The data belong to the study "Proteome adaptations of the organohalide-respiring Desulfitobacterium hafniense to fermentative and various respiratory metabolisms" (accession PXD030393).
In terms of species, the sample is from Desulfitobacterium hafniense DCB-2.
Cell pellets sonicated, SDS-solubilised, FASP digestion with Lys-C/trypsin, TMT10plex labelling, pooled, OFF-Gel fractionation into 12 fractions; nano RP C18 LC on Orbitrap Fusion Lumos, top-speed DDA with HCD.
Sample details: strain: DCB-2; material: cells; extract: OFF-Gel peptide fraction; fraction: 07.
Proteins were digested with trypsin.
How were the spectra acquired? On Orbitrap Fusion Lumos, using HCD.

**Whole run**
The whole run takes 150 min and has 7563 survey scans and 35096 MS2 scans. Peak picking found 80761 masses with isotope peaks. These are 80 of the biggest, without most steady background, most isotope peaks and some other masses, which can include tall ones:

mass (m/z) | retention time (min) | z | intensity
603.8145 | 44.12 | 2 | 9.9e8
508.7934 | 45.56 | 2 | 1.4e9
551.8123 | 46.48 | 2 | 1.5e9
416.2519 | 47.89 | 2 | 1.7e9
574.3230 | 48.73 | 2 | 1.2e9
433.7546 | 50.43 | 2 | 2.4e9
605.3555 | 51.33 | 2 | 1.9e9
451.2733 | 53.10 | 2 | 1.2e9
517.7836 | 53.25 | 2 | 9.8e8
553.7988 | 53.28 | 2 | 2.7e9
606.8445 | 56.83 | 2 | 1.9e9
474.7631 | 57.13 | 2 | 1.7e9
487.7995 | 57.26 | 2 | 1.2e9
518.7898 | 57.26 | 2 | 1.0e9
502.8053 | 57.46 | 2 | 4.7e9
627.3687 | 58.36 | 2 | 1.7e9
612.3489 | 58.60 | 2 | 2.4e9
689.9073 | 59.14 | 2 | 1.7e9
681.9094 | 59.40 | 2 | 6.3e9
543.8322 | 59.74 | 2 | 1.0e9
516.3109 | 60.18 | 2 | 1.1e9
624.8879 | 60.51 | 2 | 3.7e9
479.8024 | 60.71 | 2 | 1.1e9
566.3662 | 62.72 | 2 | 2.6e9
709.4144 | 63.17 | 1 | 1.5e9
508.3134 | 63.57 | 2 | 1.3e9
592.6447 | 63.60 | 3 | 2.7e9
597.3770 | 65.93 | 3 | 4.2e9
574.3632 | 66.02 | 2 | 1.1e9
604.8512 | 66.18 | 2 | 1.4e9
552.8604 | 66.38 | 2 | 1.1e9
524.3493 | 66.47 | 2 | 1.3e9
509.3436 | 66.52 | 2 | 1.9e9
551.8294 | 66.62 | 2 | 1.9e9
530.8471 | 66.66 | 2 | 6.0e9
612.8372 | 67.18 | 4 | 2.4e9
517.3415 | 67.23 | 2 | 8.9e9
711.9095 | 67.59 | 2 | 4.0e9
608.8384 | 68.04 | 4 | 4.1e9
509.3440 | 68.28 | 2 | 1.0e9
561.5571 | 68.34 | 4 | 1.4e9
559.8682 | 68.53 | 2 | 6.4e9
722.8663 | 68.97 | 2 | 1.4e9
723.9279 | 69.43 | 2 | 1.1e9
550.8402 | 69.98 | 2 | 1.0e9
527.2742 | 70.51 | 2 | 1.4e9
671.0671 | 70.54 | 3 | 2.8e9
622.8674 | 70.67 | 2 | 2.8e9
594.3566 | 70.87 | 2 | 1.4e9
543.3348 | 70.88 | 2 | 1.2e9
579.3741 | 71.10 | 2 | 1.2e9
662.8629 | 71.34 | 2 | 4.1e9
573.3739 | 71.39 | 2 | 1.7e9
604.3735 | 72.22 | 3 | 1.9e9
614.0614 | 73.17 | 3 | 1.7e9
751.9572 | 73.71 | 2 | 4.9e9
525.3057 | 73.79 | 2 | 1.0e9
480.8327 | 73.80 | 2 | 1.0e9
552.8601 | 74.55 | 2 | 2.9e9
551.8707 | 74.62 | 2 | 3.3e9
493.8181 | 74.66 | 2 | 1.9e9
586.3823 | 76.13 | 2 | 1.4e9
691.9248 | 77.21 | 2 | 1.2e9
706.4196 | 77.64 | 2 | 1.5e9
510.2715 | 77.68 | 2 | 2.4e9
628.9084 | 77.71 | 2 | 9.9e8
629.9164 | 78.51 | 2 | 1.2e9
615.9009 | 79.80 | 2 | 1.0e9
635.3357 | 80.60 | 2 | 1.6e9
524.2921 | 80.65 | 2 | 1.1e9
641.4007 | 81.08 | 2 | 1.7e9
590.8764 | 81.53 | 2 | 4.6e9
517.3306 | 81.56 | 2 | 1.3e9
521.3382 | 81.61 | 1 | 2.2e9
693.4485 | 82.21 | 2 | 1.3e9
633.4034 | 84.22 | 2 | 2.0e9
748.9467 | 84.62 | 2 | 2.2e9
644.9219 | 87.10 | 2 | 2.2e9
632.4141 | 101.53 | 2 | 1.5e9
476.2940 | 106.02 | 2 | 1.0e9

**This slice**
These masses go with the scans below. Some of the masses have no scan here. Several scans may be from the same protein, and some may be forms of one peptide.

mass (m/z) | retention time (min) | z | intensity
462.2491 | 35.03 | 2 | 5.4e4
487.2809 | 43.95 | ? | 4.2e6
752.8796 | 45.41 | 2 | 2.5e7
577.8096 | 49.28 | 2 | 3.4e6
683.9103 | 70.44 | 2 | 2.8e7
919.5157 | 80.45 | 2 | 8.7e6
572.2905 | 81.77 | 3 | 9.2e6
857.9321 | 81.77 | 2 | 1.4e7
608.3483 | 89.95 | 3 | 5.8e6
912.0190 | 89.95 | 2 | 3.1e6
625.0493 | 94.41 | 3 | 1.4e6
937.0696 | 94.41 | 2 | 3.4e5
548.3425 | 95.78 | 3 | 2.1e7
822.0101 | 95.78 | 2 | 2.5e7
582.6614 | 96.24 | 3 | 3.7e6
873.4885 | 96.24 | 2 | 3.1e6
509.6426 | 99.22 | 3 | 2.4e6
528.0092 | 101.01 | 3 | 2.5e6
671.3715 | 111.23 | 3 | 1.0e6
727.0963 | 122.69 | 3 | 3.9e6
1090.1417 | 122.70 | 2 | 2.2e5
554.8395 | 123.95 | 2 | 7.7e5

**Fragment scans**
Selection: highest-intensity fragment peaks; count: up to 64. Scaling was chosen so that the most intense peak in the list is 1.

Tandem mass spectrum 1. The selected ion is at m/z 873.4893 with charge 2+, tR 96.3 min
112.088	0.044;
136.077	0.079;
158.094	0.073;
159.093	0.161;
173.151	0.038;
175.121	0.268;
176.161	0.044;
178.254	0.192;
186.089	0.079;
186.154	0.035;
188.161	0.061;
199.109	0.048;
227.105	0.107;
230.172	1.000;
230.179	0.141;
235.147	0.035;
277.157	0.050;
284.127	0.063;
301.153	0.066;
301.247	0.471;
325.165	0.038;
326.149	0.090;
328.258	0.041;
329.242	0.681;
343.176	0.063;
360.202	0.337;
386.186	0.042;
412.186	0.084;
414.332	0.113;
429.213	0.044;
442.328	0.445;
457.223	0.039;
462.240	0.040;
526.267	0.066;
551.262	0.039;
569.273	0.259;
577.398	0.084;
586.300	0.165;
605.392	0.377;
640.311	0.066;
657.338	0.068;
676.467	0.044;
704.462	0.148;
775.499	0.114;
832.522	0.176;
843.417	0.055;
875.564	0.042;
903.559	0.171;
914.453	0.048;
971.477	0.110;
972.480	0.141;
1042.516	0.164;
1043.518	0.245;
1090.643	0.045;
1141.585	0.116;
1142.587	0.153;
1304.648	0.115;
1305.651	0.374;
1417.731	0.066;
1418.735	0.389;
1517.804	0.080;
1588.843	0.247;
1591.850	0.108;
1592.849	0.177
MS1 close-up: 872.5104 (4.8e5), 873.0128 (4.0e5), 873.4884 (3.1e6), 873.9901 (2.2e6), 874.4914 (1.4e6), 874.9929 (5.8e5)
Top candidate: [+229.1629]-VIYVAGAWAPEGQR 0.99
From: CoA-binding domain protein (Dhaf_3087, B8G049)
Identified fragments:
230.172,whole tag
329.242,b1+
301.247,a1+
442.328,b2+
605.392,b3+
360.202,y3+
175.121,y1+
569.273,y5-NH3+
832.522,b6+
903.559,b7+
586.300,y5+
1042.516,y10+
159.093,imm(W)
1142.587,y11+ 13C
704.462,b4+
1141.585,y11+
1304.648,y12+
775.499,b5+
414.332,a2+
971.477,y9+
227.105,int PE
577.398,a3+
412.186,int PEGQ
136.077,imm(Y)
186.089,int GQ
158.094,y1-NH3+
657.338,y6+
1417.731,y13+
640.311,y6-NH3+
284.127,int PEG
343.176,y3-NH3+
843.417,y7+
277.157,int IY
199.109,int PE-CO
914.453,y8+
676.467,a4+
112.088,imm(R-NH3)
386.186,int AGAW
875.564,a7+

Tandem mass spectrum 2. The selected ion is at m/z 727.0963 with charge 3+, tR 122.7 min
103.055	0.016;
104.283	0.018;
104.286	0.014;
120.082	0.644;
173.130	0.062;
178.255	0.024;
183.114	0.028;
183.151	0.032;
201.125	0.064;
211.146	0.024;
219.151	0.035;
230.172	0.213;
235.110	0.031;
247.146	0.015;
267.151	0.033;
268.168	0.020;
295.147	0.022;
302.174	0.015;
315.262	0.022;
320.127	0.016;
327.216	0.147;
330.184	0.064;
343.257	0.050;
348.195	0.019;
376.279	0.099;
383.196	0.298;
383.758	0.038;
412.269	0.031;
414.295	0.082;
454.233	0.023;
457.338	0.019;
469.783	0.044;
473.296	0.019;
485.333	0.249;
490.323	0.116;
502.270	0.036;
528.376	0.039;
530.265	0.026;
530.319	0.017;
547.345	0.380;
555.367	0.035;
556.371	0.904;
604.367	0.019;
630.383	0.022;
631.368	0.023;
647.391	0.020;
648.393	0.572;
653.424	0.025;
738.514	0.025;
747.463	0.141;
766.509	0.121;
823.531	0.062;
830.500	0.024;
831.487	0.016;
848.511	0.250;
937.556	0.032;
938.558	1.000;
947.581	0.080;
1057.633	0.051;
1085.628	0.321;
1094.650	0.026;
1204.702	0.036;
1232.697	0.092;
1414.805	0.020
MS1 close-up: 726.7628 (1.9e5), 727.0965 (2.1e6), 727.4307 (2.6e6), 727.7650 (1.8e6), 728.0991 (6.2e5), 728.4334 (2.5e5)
Top candidate: [+229.1629]-LAAAPLGDFFVTVTGNK[+229.1629] 0.99
From: Adenosylhomocysteinase (ahcY, B8G010)
Identified fragments:
938.558,b8+
556.371,b4+
120.082,imm(F)
648.393,y4+
547.345,y3+
1085.628,b9+
383.196,int PLGD
848.511,y6+
485.333,b3+
230.172,whole tag
747.463,y5+
766.509,b6+
490.323,y2+
376.279,y1+
1232.697,b10+
414.295,b2+
947.581,y7+
330.184,int FVT-H2O
201.125,int VT
173.130,int VT-CO
823.531,b7+
1057.633,a9+
343.257,b1+
528.376,a4+
1204.702,a10+
219.151,int FV-CO
267.151,int FF-CO
183.151,int PL-CO
183.114,int VT-H2O
530.265,int PLGDF
1094.650,y8+
653.424,b5+
738.514,a6+
830.500,y6-H2O+
211.146,int PL
631.368,y4-NH3+
315.262,a1+
630.383,y4-H2O+
295.147,int FF
268.168,int PLG
1414.805,b12-H2O+
348.195,int FVT
473.296,y2-NH3+
457.338,a3+
530.319,y3-NH3+
320.127,int GDF
831.487,y6-NH3+
302.174,int TVT
247.146,int FV

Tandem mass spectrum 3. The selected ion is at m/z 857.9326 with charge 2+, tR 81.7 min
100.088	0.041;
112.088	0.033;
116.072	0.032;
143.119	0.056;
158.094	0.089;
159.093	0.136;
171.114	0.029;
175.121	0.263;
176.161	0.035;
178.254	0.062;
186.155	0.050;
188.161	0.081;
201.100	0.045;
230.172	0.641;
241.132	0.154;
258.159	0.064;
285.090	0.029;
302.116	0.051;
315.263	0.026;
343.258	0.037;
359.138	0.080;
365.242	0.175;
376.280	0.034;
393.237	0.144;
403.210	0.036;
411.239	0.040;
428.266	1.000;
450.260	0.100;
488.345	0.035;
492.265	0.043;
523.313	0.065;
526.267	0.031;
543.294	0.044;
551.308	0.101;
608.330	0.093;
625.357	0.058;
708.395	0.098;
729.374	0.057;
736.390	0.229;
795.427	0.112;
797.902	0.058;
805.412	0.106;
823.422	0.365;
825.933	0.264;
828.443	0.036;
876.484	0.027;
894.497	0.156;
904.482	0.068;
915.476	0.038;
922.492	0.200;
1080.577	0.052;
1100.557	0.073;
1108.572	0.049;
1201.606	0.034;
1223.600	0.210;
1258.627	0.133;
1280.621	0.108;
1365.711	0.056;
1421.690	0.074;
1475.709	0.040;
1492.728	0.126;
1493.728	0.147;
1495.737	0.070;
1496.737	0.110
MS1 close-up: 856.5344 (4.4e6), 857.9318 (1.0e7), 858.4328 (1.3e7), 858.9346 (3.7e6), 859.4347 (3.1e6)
Top candidate: [+229.1629]-YGTGQSVWDGIM[+15.9949]R 0.99
From: Adenosylhomocysteinase (ahcY, B8G010)
Identified fragments:
428.266,y4-CH4SO+
230.172,whole tag
823.422,b6+
825.933,precursor-CH4SO++
175.121,y1+
736.390,b5+
1223.600,b9+
922.492,b7+
365.242,a1+
894.497,a7+
393.237,b1+
159.093,imm(W)
1258.627,y12-CH4SO+
795.427,a6+
1280.621,b10+
805.412,b6-H2O+
551.308,b3+
450.260,b2+
708.395,a5+
608.330,b4+
158.094,y1-NH3+
359.138,int WDG
1100.557,y10-CH4SO+
904.482,b7-H2O+
523.313,a3+
258.159,y2-CH4SO+
729.374,y6-CH4SO+
1080.577,a8+
1108.572,b8+
543.294,y5-CH4SO+
492.265,y4+
915.476,y8-CH4SO+
828.443,y7-CH4SO+
1201.606,y11-CH4SO+
112.088,imm(R-NH3)

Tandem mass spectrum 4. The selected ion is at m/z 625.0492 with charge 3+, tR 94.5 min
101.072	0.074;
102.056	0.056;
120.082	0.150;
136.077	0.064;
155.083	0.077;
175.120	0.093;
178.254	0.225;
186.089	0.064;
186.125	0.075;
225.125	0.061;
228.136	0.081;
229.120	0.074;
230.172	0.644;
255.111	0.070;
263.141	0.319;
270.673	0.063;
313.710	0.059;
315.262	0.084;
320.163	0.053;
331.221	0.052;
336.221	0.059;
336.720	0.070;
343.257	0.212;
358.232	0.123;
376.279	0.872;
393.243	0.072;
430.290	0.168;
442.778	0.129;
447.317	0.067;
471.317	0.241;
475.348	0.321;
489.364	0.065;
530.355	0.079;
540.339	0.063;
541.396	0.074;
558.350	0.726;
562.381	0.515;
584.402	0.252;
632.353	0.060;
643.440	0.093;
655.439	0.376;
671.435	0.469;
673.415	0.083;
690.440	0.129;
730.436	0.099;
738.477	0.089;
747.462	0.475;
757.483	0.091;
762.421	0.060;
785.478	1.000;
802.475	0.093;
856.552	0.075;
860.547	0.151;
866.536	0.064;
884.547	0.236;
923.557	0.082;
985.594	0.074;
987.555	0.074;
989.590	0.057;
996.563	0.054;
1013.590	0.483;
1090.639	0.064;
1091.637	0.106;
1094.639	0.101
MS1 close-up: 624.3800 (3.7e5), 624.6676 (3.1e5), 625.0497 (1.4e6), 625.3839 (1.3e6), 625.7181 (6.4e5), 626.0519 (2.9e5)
Top candidate: [+229.1629]-ISQLNVELGQSVK[+229.1629] 0.99
From: Secretion protein HlyD family protein (Dhaf_2115, B8FS13)
Identified fragments:
785.478,b5+
376.279,y1+
558.350,b3+
230.172,whole tag
562.381,y3+
1013.590,b7+
747.462,y5+
671.435,b4+
475.348,y2+
884.547,b6+
343.257,b1+
430.290,b2+
860.547,y6+
690.440,y4+
730.436,y5-NH3+
643.440,a4+
757.483,a5+
315.262,a1+
673.415,y4-NH3+
228.136,int LN
530.355,a3+
856.552,a6+
985.594,a7+
229.120,int VE
101.072,imm(Q)
336.720,y4-H2O++
186.089,int GQ
866.536,b6-H2O+
540.339,b3-H2O+
989.590,y7+
102.056,imm(E)
996.563,b7-NH3+

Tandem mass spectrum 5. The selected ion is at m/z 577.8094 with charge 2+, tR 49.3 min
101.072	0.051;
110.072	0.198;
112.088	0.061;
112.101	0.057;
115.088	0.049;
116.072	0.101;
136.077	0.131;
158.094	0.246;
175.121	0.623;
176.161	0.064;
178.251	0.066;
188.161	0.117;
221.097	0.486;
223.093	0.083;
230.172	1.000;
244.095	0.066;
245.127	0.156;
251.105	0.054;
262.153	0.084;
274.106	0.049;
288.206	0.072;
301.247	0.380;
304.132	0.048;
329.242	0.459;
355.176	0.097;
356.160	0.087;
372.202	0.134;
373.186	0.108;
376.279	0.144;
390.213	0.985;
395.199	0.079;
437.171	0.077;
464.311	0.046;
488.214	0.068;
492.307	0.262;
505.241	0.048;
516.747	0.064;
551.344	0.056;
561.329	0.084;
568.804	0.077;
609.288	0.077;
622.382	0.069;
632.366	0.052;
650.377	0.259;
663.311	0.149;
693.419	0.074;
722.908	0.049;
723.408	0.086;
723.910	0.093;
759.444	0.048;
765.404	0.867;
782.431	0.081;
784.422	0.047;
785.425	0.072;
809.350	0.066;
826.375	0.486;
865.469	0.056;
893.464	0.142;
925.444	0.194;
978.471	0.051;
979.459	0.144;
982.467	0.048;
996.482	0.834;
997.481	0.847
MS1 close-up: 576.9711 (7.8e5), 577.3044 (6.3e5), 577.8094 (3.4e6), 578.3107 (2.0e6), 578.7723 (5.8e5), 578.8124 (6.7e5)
Top candidate: [+229.1629]-VYSADQSR 0.99
From: Putative amidase domain-containing protein (Dhaf_2504, B8FUB8)
Identified fragments:
230.172,whole tag
390.213,y3+
765.404,b5+
175.121,y1+
826.375,y7+
329.242,b1+
301.247,a1+
492.307,b2+
650.377,b4+
158.094,y1-NH3+
245.127,y2-NH3+
663.311,y6+
893.464,b6+
372.202,y3-H2O+
136.077,imm(Y)
373.186,y3-NH3+
561.329,b3-H2O+
262.153,y2+
437.171,int YSAD
568.804,precursor-H2O++
622.382,a4+
488.214,y4-NH3+
809.350,y7-NH3+
244.095,int DQ
112.088,imm(R-NH3)
551.344,a3+
865.469,a6+
251.105,int YS
632.366,b4-H2O+
101.072,imm(Q)
274.106,int SAD
505.241,y4+
464.311,a2+

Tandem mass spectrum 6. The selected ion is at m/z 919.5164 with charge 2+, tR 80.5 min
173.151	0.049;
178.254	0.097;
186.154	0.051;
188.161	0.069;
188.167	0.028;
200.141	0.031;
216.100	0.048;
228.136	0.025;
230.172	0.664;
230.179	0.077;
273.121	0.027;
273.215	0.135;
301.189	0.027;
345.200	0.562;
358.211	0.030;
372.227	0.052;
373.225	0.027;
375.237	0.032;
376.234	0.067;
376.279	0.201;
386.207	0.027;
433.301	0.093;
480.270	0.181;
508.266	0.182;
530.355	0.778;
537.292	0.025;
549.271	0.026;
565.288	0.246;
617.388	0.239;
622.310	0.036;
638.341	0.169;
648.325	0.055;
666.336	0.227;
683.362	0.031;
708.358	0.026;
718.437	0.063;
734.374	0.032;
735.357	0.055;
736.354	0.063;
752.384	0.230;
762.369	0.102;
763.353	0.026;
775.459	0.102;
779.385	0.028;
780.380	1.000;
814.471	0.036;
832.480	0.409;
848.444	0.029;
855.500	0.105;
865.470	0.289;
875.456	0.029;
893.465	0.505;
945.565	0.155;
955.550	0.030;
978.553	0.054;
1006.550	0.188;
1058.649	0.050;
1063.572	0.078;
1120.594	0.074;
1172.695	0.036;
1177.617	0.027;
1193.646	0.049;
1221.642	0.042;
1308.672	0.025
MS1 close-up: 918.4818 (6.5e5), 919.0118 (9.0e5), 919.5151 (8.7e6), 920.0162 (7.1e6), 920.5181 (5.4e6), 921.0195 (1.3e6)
Top candidate: [+229.1629]-DYGTNLIGGTSPGK[+229.1629] 0.99
From: CoA-binding domain protein (Dhaf_3087, B8G049)
Identified fragments:
780.380,b5+
530.355,y3+
230.172,whole tag
345.200,b1+
893.465,b6+
832.480,y7+
865.470,a6+
565.288,b3+
617.388,y4+
752.384,a5+
666.336,b4+
376.279,y1+
1006.550,b7+
508.266,b2+
480.270,a2+
638.341,a4+
945.565,y8+
762.369,b5-H2O+
775.459,y6+
433.301,y2+
1063.572,b8+
1120.594,b9+
718.437,y5+
648.325,b4-H2O+
978.553,a7+
1058.649,y9+
1193.646,a10+
216.100,int TN
1221.642,b10+
1172.695,y10+
814.471,y7-H2O+
200.141,int NL-CO
875.456,b6-H2O+
386.207,int GTNL
273.121,int GTN
763.353,b5-NH3+
1308.672,b11+
228.136,int NL
537.292,a3+

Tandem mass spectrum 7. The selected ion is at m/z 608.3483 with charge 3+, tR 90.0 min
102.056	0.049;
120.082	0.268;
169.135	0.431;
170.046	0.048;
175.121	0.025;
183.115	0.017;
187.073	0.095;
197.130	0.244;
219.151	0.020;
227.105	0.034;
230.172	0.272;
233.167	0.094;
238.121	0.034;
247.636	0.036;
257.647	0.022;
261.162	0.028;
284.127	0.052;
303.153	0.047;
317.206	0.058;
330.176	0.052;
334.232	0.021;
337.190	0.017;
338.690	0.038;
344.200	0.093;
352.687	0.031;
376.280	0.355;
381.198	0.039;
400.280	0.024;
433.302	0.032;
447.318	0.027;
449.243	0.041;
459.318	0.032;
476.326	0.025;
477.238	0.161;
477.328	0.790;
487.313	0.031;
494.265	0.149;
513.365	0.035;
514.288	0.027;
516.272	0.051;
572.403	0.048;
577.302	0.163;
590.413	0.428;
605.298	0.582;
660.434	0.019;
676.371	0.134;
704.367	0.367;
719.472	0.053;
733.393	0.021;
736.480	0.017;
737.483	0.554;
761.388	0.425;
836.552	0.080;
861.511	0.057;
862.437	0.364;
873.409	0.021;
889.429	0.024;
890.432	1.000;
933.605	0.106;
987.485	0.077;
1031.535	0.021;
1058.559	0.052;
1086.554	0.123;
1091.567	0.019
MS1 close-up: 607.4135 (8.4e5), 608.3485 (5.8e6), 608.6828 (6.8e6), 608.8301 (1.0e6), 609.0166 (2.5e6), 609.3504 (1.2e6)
Top candidate: [+229.1629]-SC[+57.0215]QVGEPVFLTK[+229.1629] 0.99
From: Antitoxin (Dhaf_3301, B8G2G9)
Identified fragments:
890.432,b6+
477.328,y2+
605.298,b3+
737.483,y4+
169.135,int PV-CO
590.413,y3+
761.388,b5+
704.367,b4+
862.437,a6+
376.280,y1+
230.172,whole tag
120.082,imm(F)
197.130,int PV
577.302,a3+
477.238,b2+
676.371,a4+
1086.554,b8+
933.605,y6+
187.073,int GE
233.167,int FL-CO
344.200,int PVF
836.552,y5+
987.485,b7+
317.206,b1+
719.472,y4-H2O+
284.127,int GEP
1058.559,a8+
102.056,imm(E)
572.403,y3-H2O+
449.243,a2+
227.105,int EP
459.318,y2-H2O+
261.162,int FL
733.393,a5+
873.409,b6-NH3+

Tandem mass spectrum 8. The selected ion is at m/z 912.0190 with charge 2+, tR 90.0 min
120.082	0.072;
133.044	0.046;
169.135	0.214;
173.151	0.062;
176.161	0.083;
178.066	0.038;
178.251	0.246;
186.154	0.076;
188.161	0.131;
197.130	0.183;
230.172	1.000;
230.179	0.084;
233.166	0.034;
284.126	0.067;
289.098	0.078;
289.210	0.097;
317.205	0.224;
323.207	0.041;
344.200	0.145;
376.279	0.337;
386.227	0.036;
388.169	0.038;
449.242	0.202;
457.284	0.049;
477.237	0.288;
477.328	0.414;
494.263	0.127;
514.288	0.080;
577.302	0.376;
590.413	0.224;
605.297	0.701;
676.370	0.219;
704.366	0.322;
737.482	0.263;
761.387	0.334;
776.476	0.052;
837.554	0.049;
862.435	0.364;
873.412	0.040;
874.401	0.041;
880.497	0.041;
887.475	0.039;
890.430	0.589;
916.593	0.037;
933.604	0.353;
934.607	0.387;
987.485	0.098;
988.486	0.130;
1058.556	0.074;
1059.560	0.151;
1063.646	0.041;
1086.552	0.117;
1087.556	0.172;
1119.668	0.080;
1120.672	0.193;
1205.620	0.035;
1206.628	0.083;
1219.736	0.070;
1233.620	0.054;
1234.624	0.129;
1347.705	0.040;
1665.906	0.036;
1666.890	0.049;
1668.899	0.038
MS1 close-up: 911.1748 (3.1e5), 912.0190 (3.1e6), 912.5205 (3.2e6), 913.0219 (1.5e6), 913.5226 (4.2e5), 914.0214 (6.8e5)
Same neutral mass as scan 7, at another charge and at about the same time. Recurring here: scan 7's b6+, b7+, b8+, y1+, y2+, y3+, y4+ and y6+.
Top candidate: [+229.1629]-SC[+57.0215]QVGEPVFLTK[+229.1629] 0.99
From: Antitoxin (Dhaf_3301, B8G2G9)
Identified fragments:
230.172,whole tag
605.297,b3+
890.430,b6+
477.328,y2+
934.607,y6+ 13C
577.302,a3+
862.435,a6+
933.604,y6+
376.279,y1+
761.387,b5+
704.366,b4+
477.237,b2+
737.482,y4+
317.205,b1+
590.413,y3+
676.370,a4+
169.135,int PV-CO
449.242,a2+
197.130,int PV
344.200,int PVF
1086.552,b8+
987.485,b7+
289.210,a1+
1119.668,y8+
289.098,int C[+57.0215]Q
1058.556,a8+
120.082,imm(F)
284.126,int GEP
1233.620,b9+
457.284,int PVFL
133.044,imm(C(cam))
873.412,b6-NH3+
388.169,int C[+57.0215]QV

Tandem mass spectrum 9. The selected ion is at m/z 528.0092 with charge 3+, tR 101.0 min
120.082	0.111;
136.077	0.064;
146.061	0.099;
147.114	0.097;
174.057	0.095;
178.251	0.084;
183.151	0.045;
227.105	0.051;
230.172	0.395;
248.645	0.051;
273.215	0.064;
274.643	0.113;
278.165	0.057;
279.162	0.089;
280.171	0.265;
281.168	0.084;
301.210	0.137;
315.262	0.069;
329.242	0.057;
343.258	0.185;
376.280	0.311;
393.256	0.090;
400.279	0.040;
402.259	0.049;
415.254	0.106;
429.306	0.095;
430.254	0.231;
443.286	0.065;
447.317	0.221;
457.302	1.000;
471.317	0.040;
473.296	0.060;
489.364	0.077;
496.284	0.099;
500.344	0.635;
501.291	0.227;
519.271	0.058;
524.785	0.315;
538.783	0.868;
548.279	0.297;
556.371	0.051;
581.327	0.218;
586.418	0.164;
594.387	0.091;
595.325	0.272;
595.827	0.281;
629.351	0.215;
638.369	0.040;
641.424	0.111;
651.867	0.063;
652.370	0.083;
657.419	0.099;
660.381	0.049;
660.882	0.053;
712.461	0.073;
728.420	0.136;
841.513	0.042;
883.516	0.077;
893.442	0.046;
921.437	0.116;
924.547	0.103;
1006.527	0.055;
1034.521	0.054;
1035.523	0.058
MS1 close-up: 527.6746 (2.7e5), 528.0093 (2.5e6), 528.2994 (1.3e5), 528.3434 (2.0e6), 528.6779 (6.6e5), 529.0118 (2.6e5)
Top candidate: [+229.1629]-VNLTPEIPLK[+229.1629] 0.90
From: Secretion protein HlyD family protein (Dhaf_2115, B8FS13)
Identified fragments:
230.172,whole tag
376.280,y1+
586.418,y3+
657.419,b4+
489.364,y2+
883.516,b6+
443.286,b2+
329.242,b1+
556.371,b3+

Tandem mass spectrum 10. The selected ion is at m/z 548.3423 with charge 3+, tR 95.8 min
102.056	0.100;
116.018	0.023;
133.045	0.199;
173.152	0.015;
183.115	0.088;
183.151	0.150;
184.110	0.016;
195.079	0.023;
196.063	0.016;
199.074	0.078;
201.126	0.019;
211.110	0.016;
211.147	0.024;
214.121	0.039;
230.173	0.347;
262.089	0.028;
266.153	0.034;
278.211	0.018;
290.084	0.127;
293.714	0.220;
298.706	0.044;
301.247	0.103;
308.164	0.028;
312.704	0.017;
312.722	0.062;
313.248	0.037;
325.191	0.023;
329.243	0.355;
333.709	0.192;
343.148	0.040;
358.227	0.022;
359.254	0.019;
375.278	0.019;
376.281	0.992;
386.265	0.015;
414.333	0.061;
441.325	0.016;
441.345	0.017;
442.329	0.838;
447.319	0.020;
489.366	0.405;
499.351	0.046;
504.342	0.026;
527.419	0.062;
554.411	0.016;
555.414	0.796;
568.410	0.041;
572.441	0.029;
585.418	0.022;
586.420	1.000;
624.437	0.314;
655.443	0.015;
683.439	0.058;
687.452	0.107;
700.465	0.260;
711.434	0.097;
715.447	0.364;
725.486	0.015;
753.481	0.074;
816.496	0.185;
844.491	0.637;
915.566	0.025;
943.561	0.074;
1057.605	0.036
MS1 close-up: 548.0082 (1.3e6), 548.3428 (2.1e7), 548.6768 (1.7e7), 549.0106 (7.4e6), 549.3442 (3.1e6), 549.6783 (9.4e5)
Top candidate: [+229.1629]-VIIC[+57.0215]EVNPIK[+229.1629] 0.99
From: Adenosylhomocysteinase (ahcY, B8G010)
Identified fragments:
586.420,y3+
376.281,y1+
442.329,b2+
555.414,b3+
844.491,b5+
489.366,y2+
715.447,b4+
329.243,b1+
230.173,whole tag
700.465,y4+
293.714,y3++
133.045,imm(C(cam))
816.496,a5+
183.151,int PI-CO
290.084,int C[+57.0215]E
687.452,a4+
301.247,a1+
102.056,imm(E)
943.561,b6+
527.419,a3+
414.333,a2+
683.439,y4-NH3+
568.410,y3-H2O+
214.121,int VN
1057.605,b7+
262.089,int C[+57.0215]E-CO
915.566,a6+
211.147,int PI
325.191,int NPI
359.254,y1-NH3+

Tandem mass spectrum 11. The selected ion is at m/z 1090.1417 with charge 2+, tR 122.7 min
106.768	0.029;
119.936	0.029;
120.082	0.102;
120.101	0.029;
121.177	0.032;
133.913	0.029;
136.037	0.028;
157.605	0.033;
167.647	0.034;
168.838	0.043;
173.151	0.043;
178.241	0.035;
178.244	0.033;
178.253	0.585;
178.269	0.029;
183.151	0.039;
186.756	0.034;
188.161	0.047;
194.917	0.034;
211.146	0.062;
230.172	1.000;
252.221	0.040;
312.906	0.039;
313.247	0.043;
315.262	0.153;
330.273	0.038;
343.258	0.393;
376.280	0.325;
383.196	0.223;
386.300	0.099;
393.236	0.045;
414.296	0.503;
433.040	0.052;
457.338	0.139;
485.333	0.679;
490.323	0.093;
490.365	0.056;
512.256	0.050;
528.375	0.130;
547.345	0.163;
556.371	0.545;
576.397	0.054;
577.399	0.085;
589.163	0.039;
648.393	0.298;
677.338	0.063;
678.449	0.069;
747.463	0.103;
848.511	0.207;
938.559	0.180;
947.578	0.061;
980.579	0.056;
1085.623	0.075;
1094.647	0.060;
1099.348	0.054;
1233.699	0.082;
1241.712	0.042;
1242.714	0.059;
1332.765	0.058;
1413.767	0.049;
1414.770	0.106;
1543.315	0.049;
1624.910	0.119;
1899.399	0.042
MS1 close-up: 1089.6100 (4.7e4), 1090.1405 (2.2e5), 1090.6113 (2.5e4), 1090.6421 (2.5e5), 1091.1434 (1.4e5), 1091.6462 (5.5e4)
Same neutral mass as scan 2, at another charge and at about the same time. Recurring here: that scan's y1+, y2+, y3+, y4+, y5+, y6+, y7+ and y8+.
Top candidate: [+229.1629]-LAAAPLGDFFVTVTGNK[+229.1629] 0.99
From: Adenosylhomocysteinase (ahcY, B8G010)
Identified fragments:
230.172,whole tag
485.333,b3+
556.371,b4+
414.296,b2+
343.258,b1+
376.280,y1+
648.393,y4+
383.196,int PLGD
848.511,y6+
938.559,b8+
547.345,y3+
315.262,a1+
457.338,a3+
528.375,a4+
747.463,y5+
120.082,imm(F)
386.300,a2+
490.323,y2+
1085.623,b9+
677.338,int PLGDFF
211.146,int PL
947.578,y7+
1094.647,y8+
1242.714,y9+ 13C
1413.767,y11+
1241.712,y9+
183.151,int PL-CO

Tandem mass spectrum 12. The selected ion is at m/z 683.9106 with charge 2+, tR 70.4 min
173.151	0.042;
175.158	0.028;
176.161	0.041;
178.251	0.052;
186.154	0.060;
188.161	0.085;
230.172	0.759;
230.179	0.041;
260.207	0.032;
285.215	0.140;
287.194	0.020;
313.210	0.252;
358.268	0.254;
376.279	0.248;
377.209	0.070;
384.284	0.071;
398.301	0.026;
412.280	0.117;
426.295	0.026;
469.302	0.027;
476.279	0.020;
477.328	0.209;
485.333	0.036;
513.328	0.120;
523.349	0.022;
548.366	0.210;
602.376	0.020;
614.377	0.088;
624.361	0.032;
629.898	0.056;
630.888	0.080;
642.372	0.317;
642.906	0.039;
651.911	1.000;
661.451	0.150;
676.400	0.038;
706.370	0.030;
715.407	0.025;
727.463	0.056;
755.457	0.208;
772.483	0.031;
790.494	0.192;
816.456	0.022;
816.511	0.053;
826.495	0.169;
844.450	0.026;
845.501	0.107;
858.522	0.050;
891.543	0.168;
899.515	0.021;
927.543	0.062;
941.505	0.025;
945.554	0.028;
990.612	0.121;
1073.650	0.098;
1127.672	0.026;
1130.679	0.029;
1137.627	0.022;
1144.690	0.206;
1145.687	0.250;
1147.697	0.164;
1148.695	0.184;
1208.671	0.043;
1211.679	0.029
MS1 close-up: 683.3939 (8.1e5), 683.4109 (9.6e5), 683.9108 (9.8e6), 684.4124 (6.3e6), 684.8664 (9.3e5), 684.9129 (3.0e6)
Top candidate: [+229.1629]-M[+15.9949]VTELATK[+229.1629] 0.99
From: Methyl-accepting chemotaxis sensory transducer with Cache sensor (Dhaf_1328, B8G266)
Identified fragments:
651.911,precursor-CH4SO++
230.172,whole tag
642.372,b4-CH4SO+
358.268,y1-H2O+
376.279,y1+
548.366,y3+
477.328,y2+
755.457,b5-CH4SO+
790.494,y5+
826.495,b6-CH4SO+
891.543,y6+
661.451,y4+
990.612,y7+
513.328,b3-CH4SO+
412.280,b2-CH4SO+
377.209,b1+
927.543,b7-CH4SO+
772.483,y5-H2O+
706.370,b4+
476.279,b2+

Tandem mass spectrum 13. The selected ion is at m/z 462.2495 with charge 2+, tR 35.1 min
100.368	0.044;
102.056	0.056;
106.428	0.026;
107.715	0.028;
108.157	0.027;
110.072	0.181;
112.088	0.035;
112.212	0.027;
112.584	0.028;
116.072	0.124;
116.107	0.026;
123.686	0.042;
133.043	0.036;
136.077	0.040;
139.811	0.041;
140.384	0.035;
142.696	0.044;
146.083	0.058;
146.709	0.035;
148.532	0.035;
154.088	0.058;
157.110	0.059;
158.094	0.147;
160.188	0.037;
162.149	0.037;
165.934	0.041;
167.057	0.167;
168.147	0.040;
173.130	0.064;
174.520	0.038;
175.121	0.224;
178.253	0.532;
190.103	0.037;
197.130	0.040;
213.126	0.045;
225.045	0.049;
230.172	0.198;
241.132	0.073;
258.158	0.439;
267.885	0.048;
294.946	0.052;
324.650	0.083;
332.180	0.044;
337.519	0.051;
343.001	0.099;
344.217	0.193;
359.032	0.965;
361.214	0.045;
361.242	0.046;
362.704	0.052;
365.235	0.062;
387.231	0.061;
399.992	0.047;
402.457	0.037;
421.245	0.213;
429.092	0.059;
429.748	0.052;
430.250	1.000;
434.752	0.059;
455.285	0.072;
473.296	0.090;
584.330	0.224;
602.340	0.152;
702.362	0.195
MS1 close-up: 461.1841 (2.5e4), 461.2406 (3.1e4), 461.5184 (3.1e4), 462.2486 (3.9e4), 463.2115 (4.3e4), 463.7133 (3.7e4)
Top candidate: no confident match

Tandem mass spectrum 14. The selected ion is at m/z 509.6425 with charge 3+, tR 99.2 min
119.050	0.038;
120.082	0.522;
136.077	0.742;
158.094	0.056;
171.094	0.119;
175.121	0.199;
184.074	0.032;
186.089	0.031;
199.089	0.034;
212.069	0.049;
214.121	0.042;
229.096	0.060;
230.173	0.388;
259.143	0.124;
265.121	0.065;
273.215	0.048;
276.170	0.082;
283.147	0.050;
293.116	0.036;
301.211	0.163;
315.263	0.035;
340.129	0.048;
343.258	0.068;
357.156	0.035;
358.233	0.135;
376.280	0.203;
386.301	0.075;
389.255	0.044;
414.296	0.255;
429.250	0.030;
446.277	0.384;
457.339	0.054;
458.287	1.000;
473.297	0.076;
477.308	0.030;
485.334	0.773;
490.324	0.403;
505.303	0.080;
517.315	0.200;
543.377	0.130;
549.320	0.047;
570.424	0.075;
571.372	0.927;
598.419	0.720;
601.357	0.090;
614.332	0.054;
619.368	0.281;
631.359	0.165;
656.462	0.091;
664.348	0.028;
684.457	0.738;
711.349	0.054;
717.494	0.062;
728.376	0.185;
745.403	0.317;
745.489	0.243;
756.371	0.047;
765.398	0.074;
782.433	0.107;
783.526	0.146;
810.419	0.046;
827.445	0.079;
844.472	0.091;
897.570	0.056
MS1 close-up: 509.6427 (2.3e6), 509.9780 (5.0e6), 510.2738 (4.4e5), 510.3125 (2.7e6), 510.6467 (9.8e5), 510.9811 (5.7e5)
Top candidate: [+229.1629]-AIALFYENK[+229.1629] 0.99
From: Putative amidase domain-containing protein (Dhaf_2504, B8FUB8)
Identified fragments:
485.334,b3+
136.077,imm(Y)
598.419,b4+
120.082,imm(F)
490.324,y2+
230.173,whole tag
619.368,y3+
414.296,b2+
745.489,b5+
376.280,y1+
301.211,b1+
782.433,y4+
601.357,y3-H2O+
473.297,y2-NH3+
386.301,a2+
570.424,a4+
265.121,int YE-CO
717.494,a5+
457.339,a3+
273.215,a1+
293.116,int YE

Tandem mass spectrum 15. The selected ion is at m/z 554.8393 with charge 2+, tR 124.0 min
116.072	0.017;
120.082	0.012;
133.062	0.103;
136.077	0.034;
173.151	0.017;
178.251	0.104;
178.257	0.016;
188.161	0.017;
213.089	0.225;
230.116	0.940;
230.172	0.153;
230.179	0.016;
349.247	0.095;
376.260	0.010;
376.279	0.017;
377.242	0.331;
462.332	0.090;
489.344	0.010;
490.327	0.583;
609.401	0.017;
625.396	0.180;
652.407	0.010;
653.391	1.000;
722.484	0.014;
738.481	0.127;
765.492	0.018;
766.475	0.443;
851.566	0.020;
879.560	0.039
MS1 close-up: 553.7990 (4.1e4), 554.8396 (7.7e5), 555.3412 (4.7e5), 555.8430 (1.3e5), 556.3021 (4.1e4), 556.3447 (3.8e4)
Top candidate: [+229.1629]-FLYLIPN 0.99
From: Putative transcriptional regulator, GntR family (Dhaf_3288, B8G2F6)
Identified fragments:
653.391,b3+
230.116,y2+
490.327,b2+
766.475,b4+
377.242,b1+
213.089,y2-NH3+
625.396,a3+
230.172,whole tag
738.481,a4+
133.062,y1+
349.247,a1+
462.332,a2+
879.560,b5+
136.077,imm(Y)
851.566,a5+
120.082,imm(F)

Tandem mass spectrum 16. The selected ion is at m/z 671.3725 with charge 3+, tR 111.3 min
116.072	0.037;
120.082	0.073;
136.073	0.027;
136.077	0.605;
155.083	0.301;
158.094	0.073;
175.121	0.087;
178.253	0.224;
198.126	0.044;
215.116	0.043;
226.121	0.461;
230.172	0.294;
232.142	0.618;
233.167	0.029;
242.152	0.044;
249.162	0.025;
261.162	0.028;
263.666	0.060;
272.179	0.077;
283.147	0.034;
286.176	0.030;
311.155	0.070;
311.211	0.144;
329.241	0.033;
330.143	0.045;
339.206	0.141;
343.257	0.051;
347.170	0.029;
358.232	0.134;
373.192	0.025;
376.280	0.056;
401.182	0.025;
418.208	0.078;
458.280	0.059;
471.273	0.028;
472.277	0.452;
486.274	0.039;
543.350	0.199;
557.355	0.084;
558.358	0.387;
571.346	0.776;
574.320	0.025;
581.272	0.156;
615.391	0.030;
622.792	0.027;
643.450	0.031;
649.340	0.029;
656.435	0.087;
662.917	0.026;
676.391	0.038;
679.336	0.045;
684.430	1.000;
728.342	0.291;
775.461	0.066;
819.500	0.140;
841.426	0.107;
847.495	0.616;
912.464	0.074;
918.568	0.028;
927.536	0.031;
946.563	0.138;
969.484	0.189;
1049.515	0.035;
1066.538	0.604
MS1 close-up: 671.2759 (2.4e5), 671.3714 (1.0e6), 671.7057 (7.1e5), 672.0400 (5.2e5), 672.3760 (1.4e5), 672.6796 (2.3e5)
Top candidate: [+229.1629]-QNVLYVPGALFYADGR 0.99
From: Putative transcriptional regulator, GntR family (Dhaf_3288, B8G2F6)
Identified fragments:
684.430,b4+
571.346,b3+
232.142,y2+
847.495,b5+
136.077,imm(Y)
1066.538,y10+
226.121,int PGA
472.277,b2+
155.083,int PG
230.172,whole tag
728.342,y6+
543.350,a3+
969.484,y9+
581.272,y5+
339.206,int PGAL
819.500,a5+
946.563,b6+
358.232,b1+
841.426,y7+
656.435,a4+
175.121,y1+
418.208,y4+
912.464,y8+
120.082,imm(F)
158.094,y1-NH3+
330.143,y3-NH3+
242.152,int GAL
215.116,y2-NH3+
486.274,int PGALF
1049.515,y10-NH3+
233.167,int LF-CO
347.170,y3+
649.340,int PGALFY
918.568,a6+
261.162,int LF
401.182,y4-NH3+

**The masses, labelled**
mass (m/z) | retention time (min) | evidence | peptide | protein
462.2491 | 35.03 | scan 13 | not assigned | -
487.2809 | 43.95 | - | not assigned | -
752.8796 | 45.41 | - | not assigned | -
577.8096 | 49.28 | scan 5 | [+229.1629]-VYSADQSR | Putative amidase domain-containing protein (B8FUB8)
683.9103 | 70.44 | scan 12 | [+229.1629]-M[+15.9949]VTELATK[+229.1629] | Methyl-accepting chemotaxis sensory transducer with Cache sensor (B8G266)
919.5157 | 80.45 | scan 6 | [+229.1629]-DYGTNLIGGTSPGK[+229.1629] | CoA-binding domain protein (B8G049)
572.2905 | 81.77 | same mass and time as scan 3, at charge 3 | [+229.1629]-YGTGQSVWDGIM[+15.9949]R | ahcY
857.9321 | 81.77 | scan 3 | [+229.1629]-YGTGQSVWDGIM[+15.9949]R | ahcY
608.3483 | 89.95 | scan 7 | [+229.1629]-SC[+57.0215]QVGEPVFLTK[+229.1629] | Antitoxin (B8G2G9)
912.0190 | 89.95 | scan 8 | [+229.1629]-SC[+57.0215]QVGEPVFLTK[+229.1629] | Antitoxin (B8G2G9)
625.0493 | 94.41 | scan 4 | [+229.1629]-ISQLNVELGQSVK[+229.1629] | Secretion protein HlyD family protein (B8FS13)
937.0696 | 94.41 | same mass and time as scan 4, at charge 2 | [+229.1629]-ISQLNVELGQSVK[+229.1629] | Secretion protein HlyD family protein (B8FS13)
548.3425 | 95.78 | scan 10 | [+229.1629]-VIIC[+57.0215]EVNPIK[+229.1629] | ahcY
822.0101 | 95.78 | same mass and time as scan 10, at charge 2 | [+229.1629]-VIIC[+57.0215]EVNPIK[+229.1629] | ahcY
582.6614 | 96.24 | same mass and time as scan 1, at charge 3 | [+229.1629]-VIYVAGAWAPEGQR | CoA-binding domain protein (B8G049)
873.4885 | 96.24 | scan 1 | [+229.1629]-VIYVAGAWAPEGQR | CoA-binding domain protein (B8G049)
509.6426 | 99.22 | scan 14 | [+229.1629]-AIALFYENK[+229.1629] | Putative amidase domain-containing protein (B8FUB8)
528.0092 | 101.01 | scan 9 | [+229.1629]-VNLTPEIPLK[+229.1629] | Secretion protein HlyD family protein (B8FS13)
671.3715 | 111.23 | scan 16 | [+229.1629]-QNVLYVPGALFYADGR | Putative transcriptional regulator, GntR family (B8G2F6)
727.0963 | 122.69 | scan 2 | [+229.1629]-LAAAPLGDFFVTVTGNK[+229.1629] | ahcY
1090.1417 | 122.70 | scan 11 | [+229.1629]-LAAAPLGDFFVTVTGNK[+229.1629] | ahcY
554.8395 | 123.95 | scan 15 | [+229.1629]-FLYLIPN | Putative transcriptional regulator, GntR family (B8G2F6)

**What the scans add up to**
- Scans 1 and 6: 2 peptides of CoA-binding domain protein (Dhaf_3087, B8G049). These scans cover residues 30-43 and 239-252 of its 298 residues.
- Scans 2, 3, 10 and 11: 3 peptides of Adenosylhomocysteinase (ahcY, B8G010). These scans cover residues 198-210, 244-253 and 268-284 of its 428 residues.
- Scans 4 and 9: 2 peptides of Secretion protein HlyD family protein (Dhaf_2115, B8FS13). These scans cover residues 52-64 and 314-323 of its 334 residues.
- Scans 5 and 14: 2 peptides of Putative amidase domain-containing protein (Dhaf_2504, B8FUB8). These scans cover residues 44-52 and 362-369 of its 406 residues.
- Scans 15 and 16: 2 peptides of Putative transcriptional regulator, GntR family (Dhaf_3288, B8G2F6). These scans cover residues 163-169 and 341-356 of its 386 residues.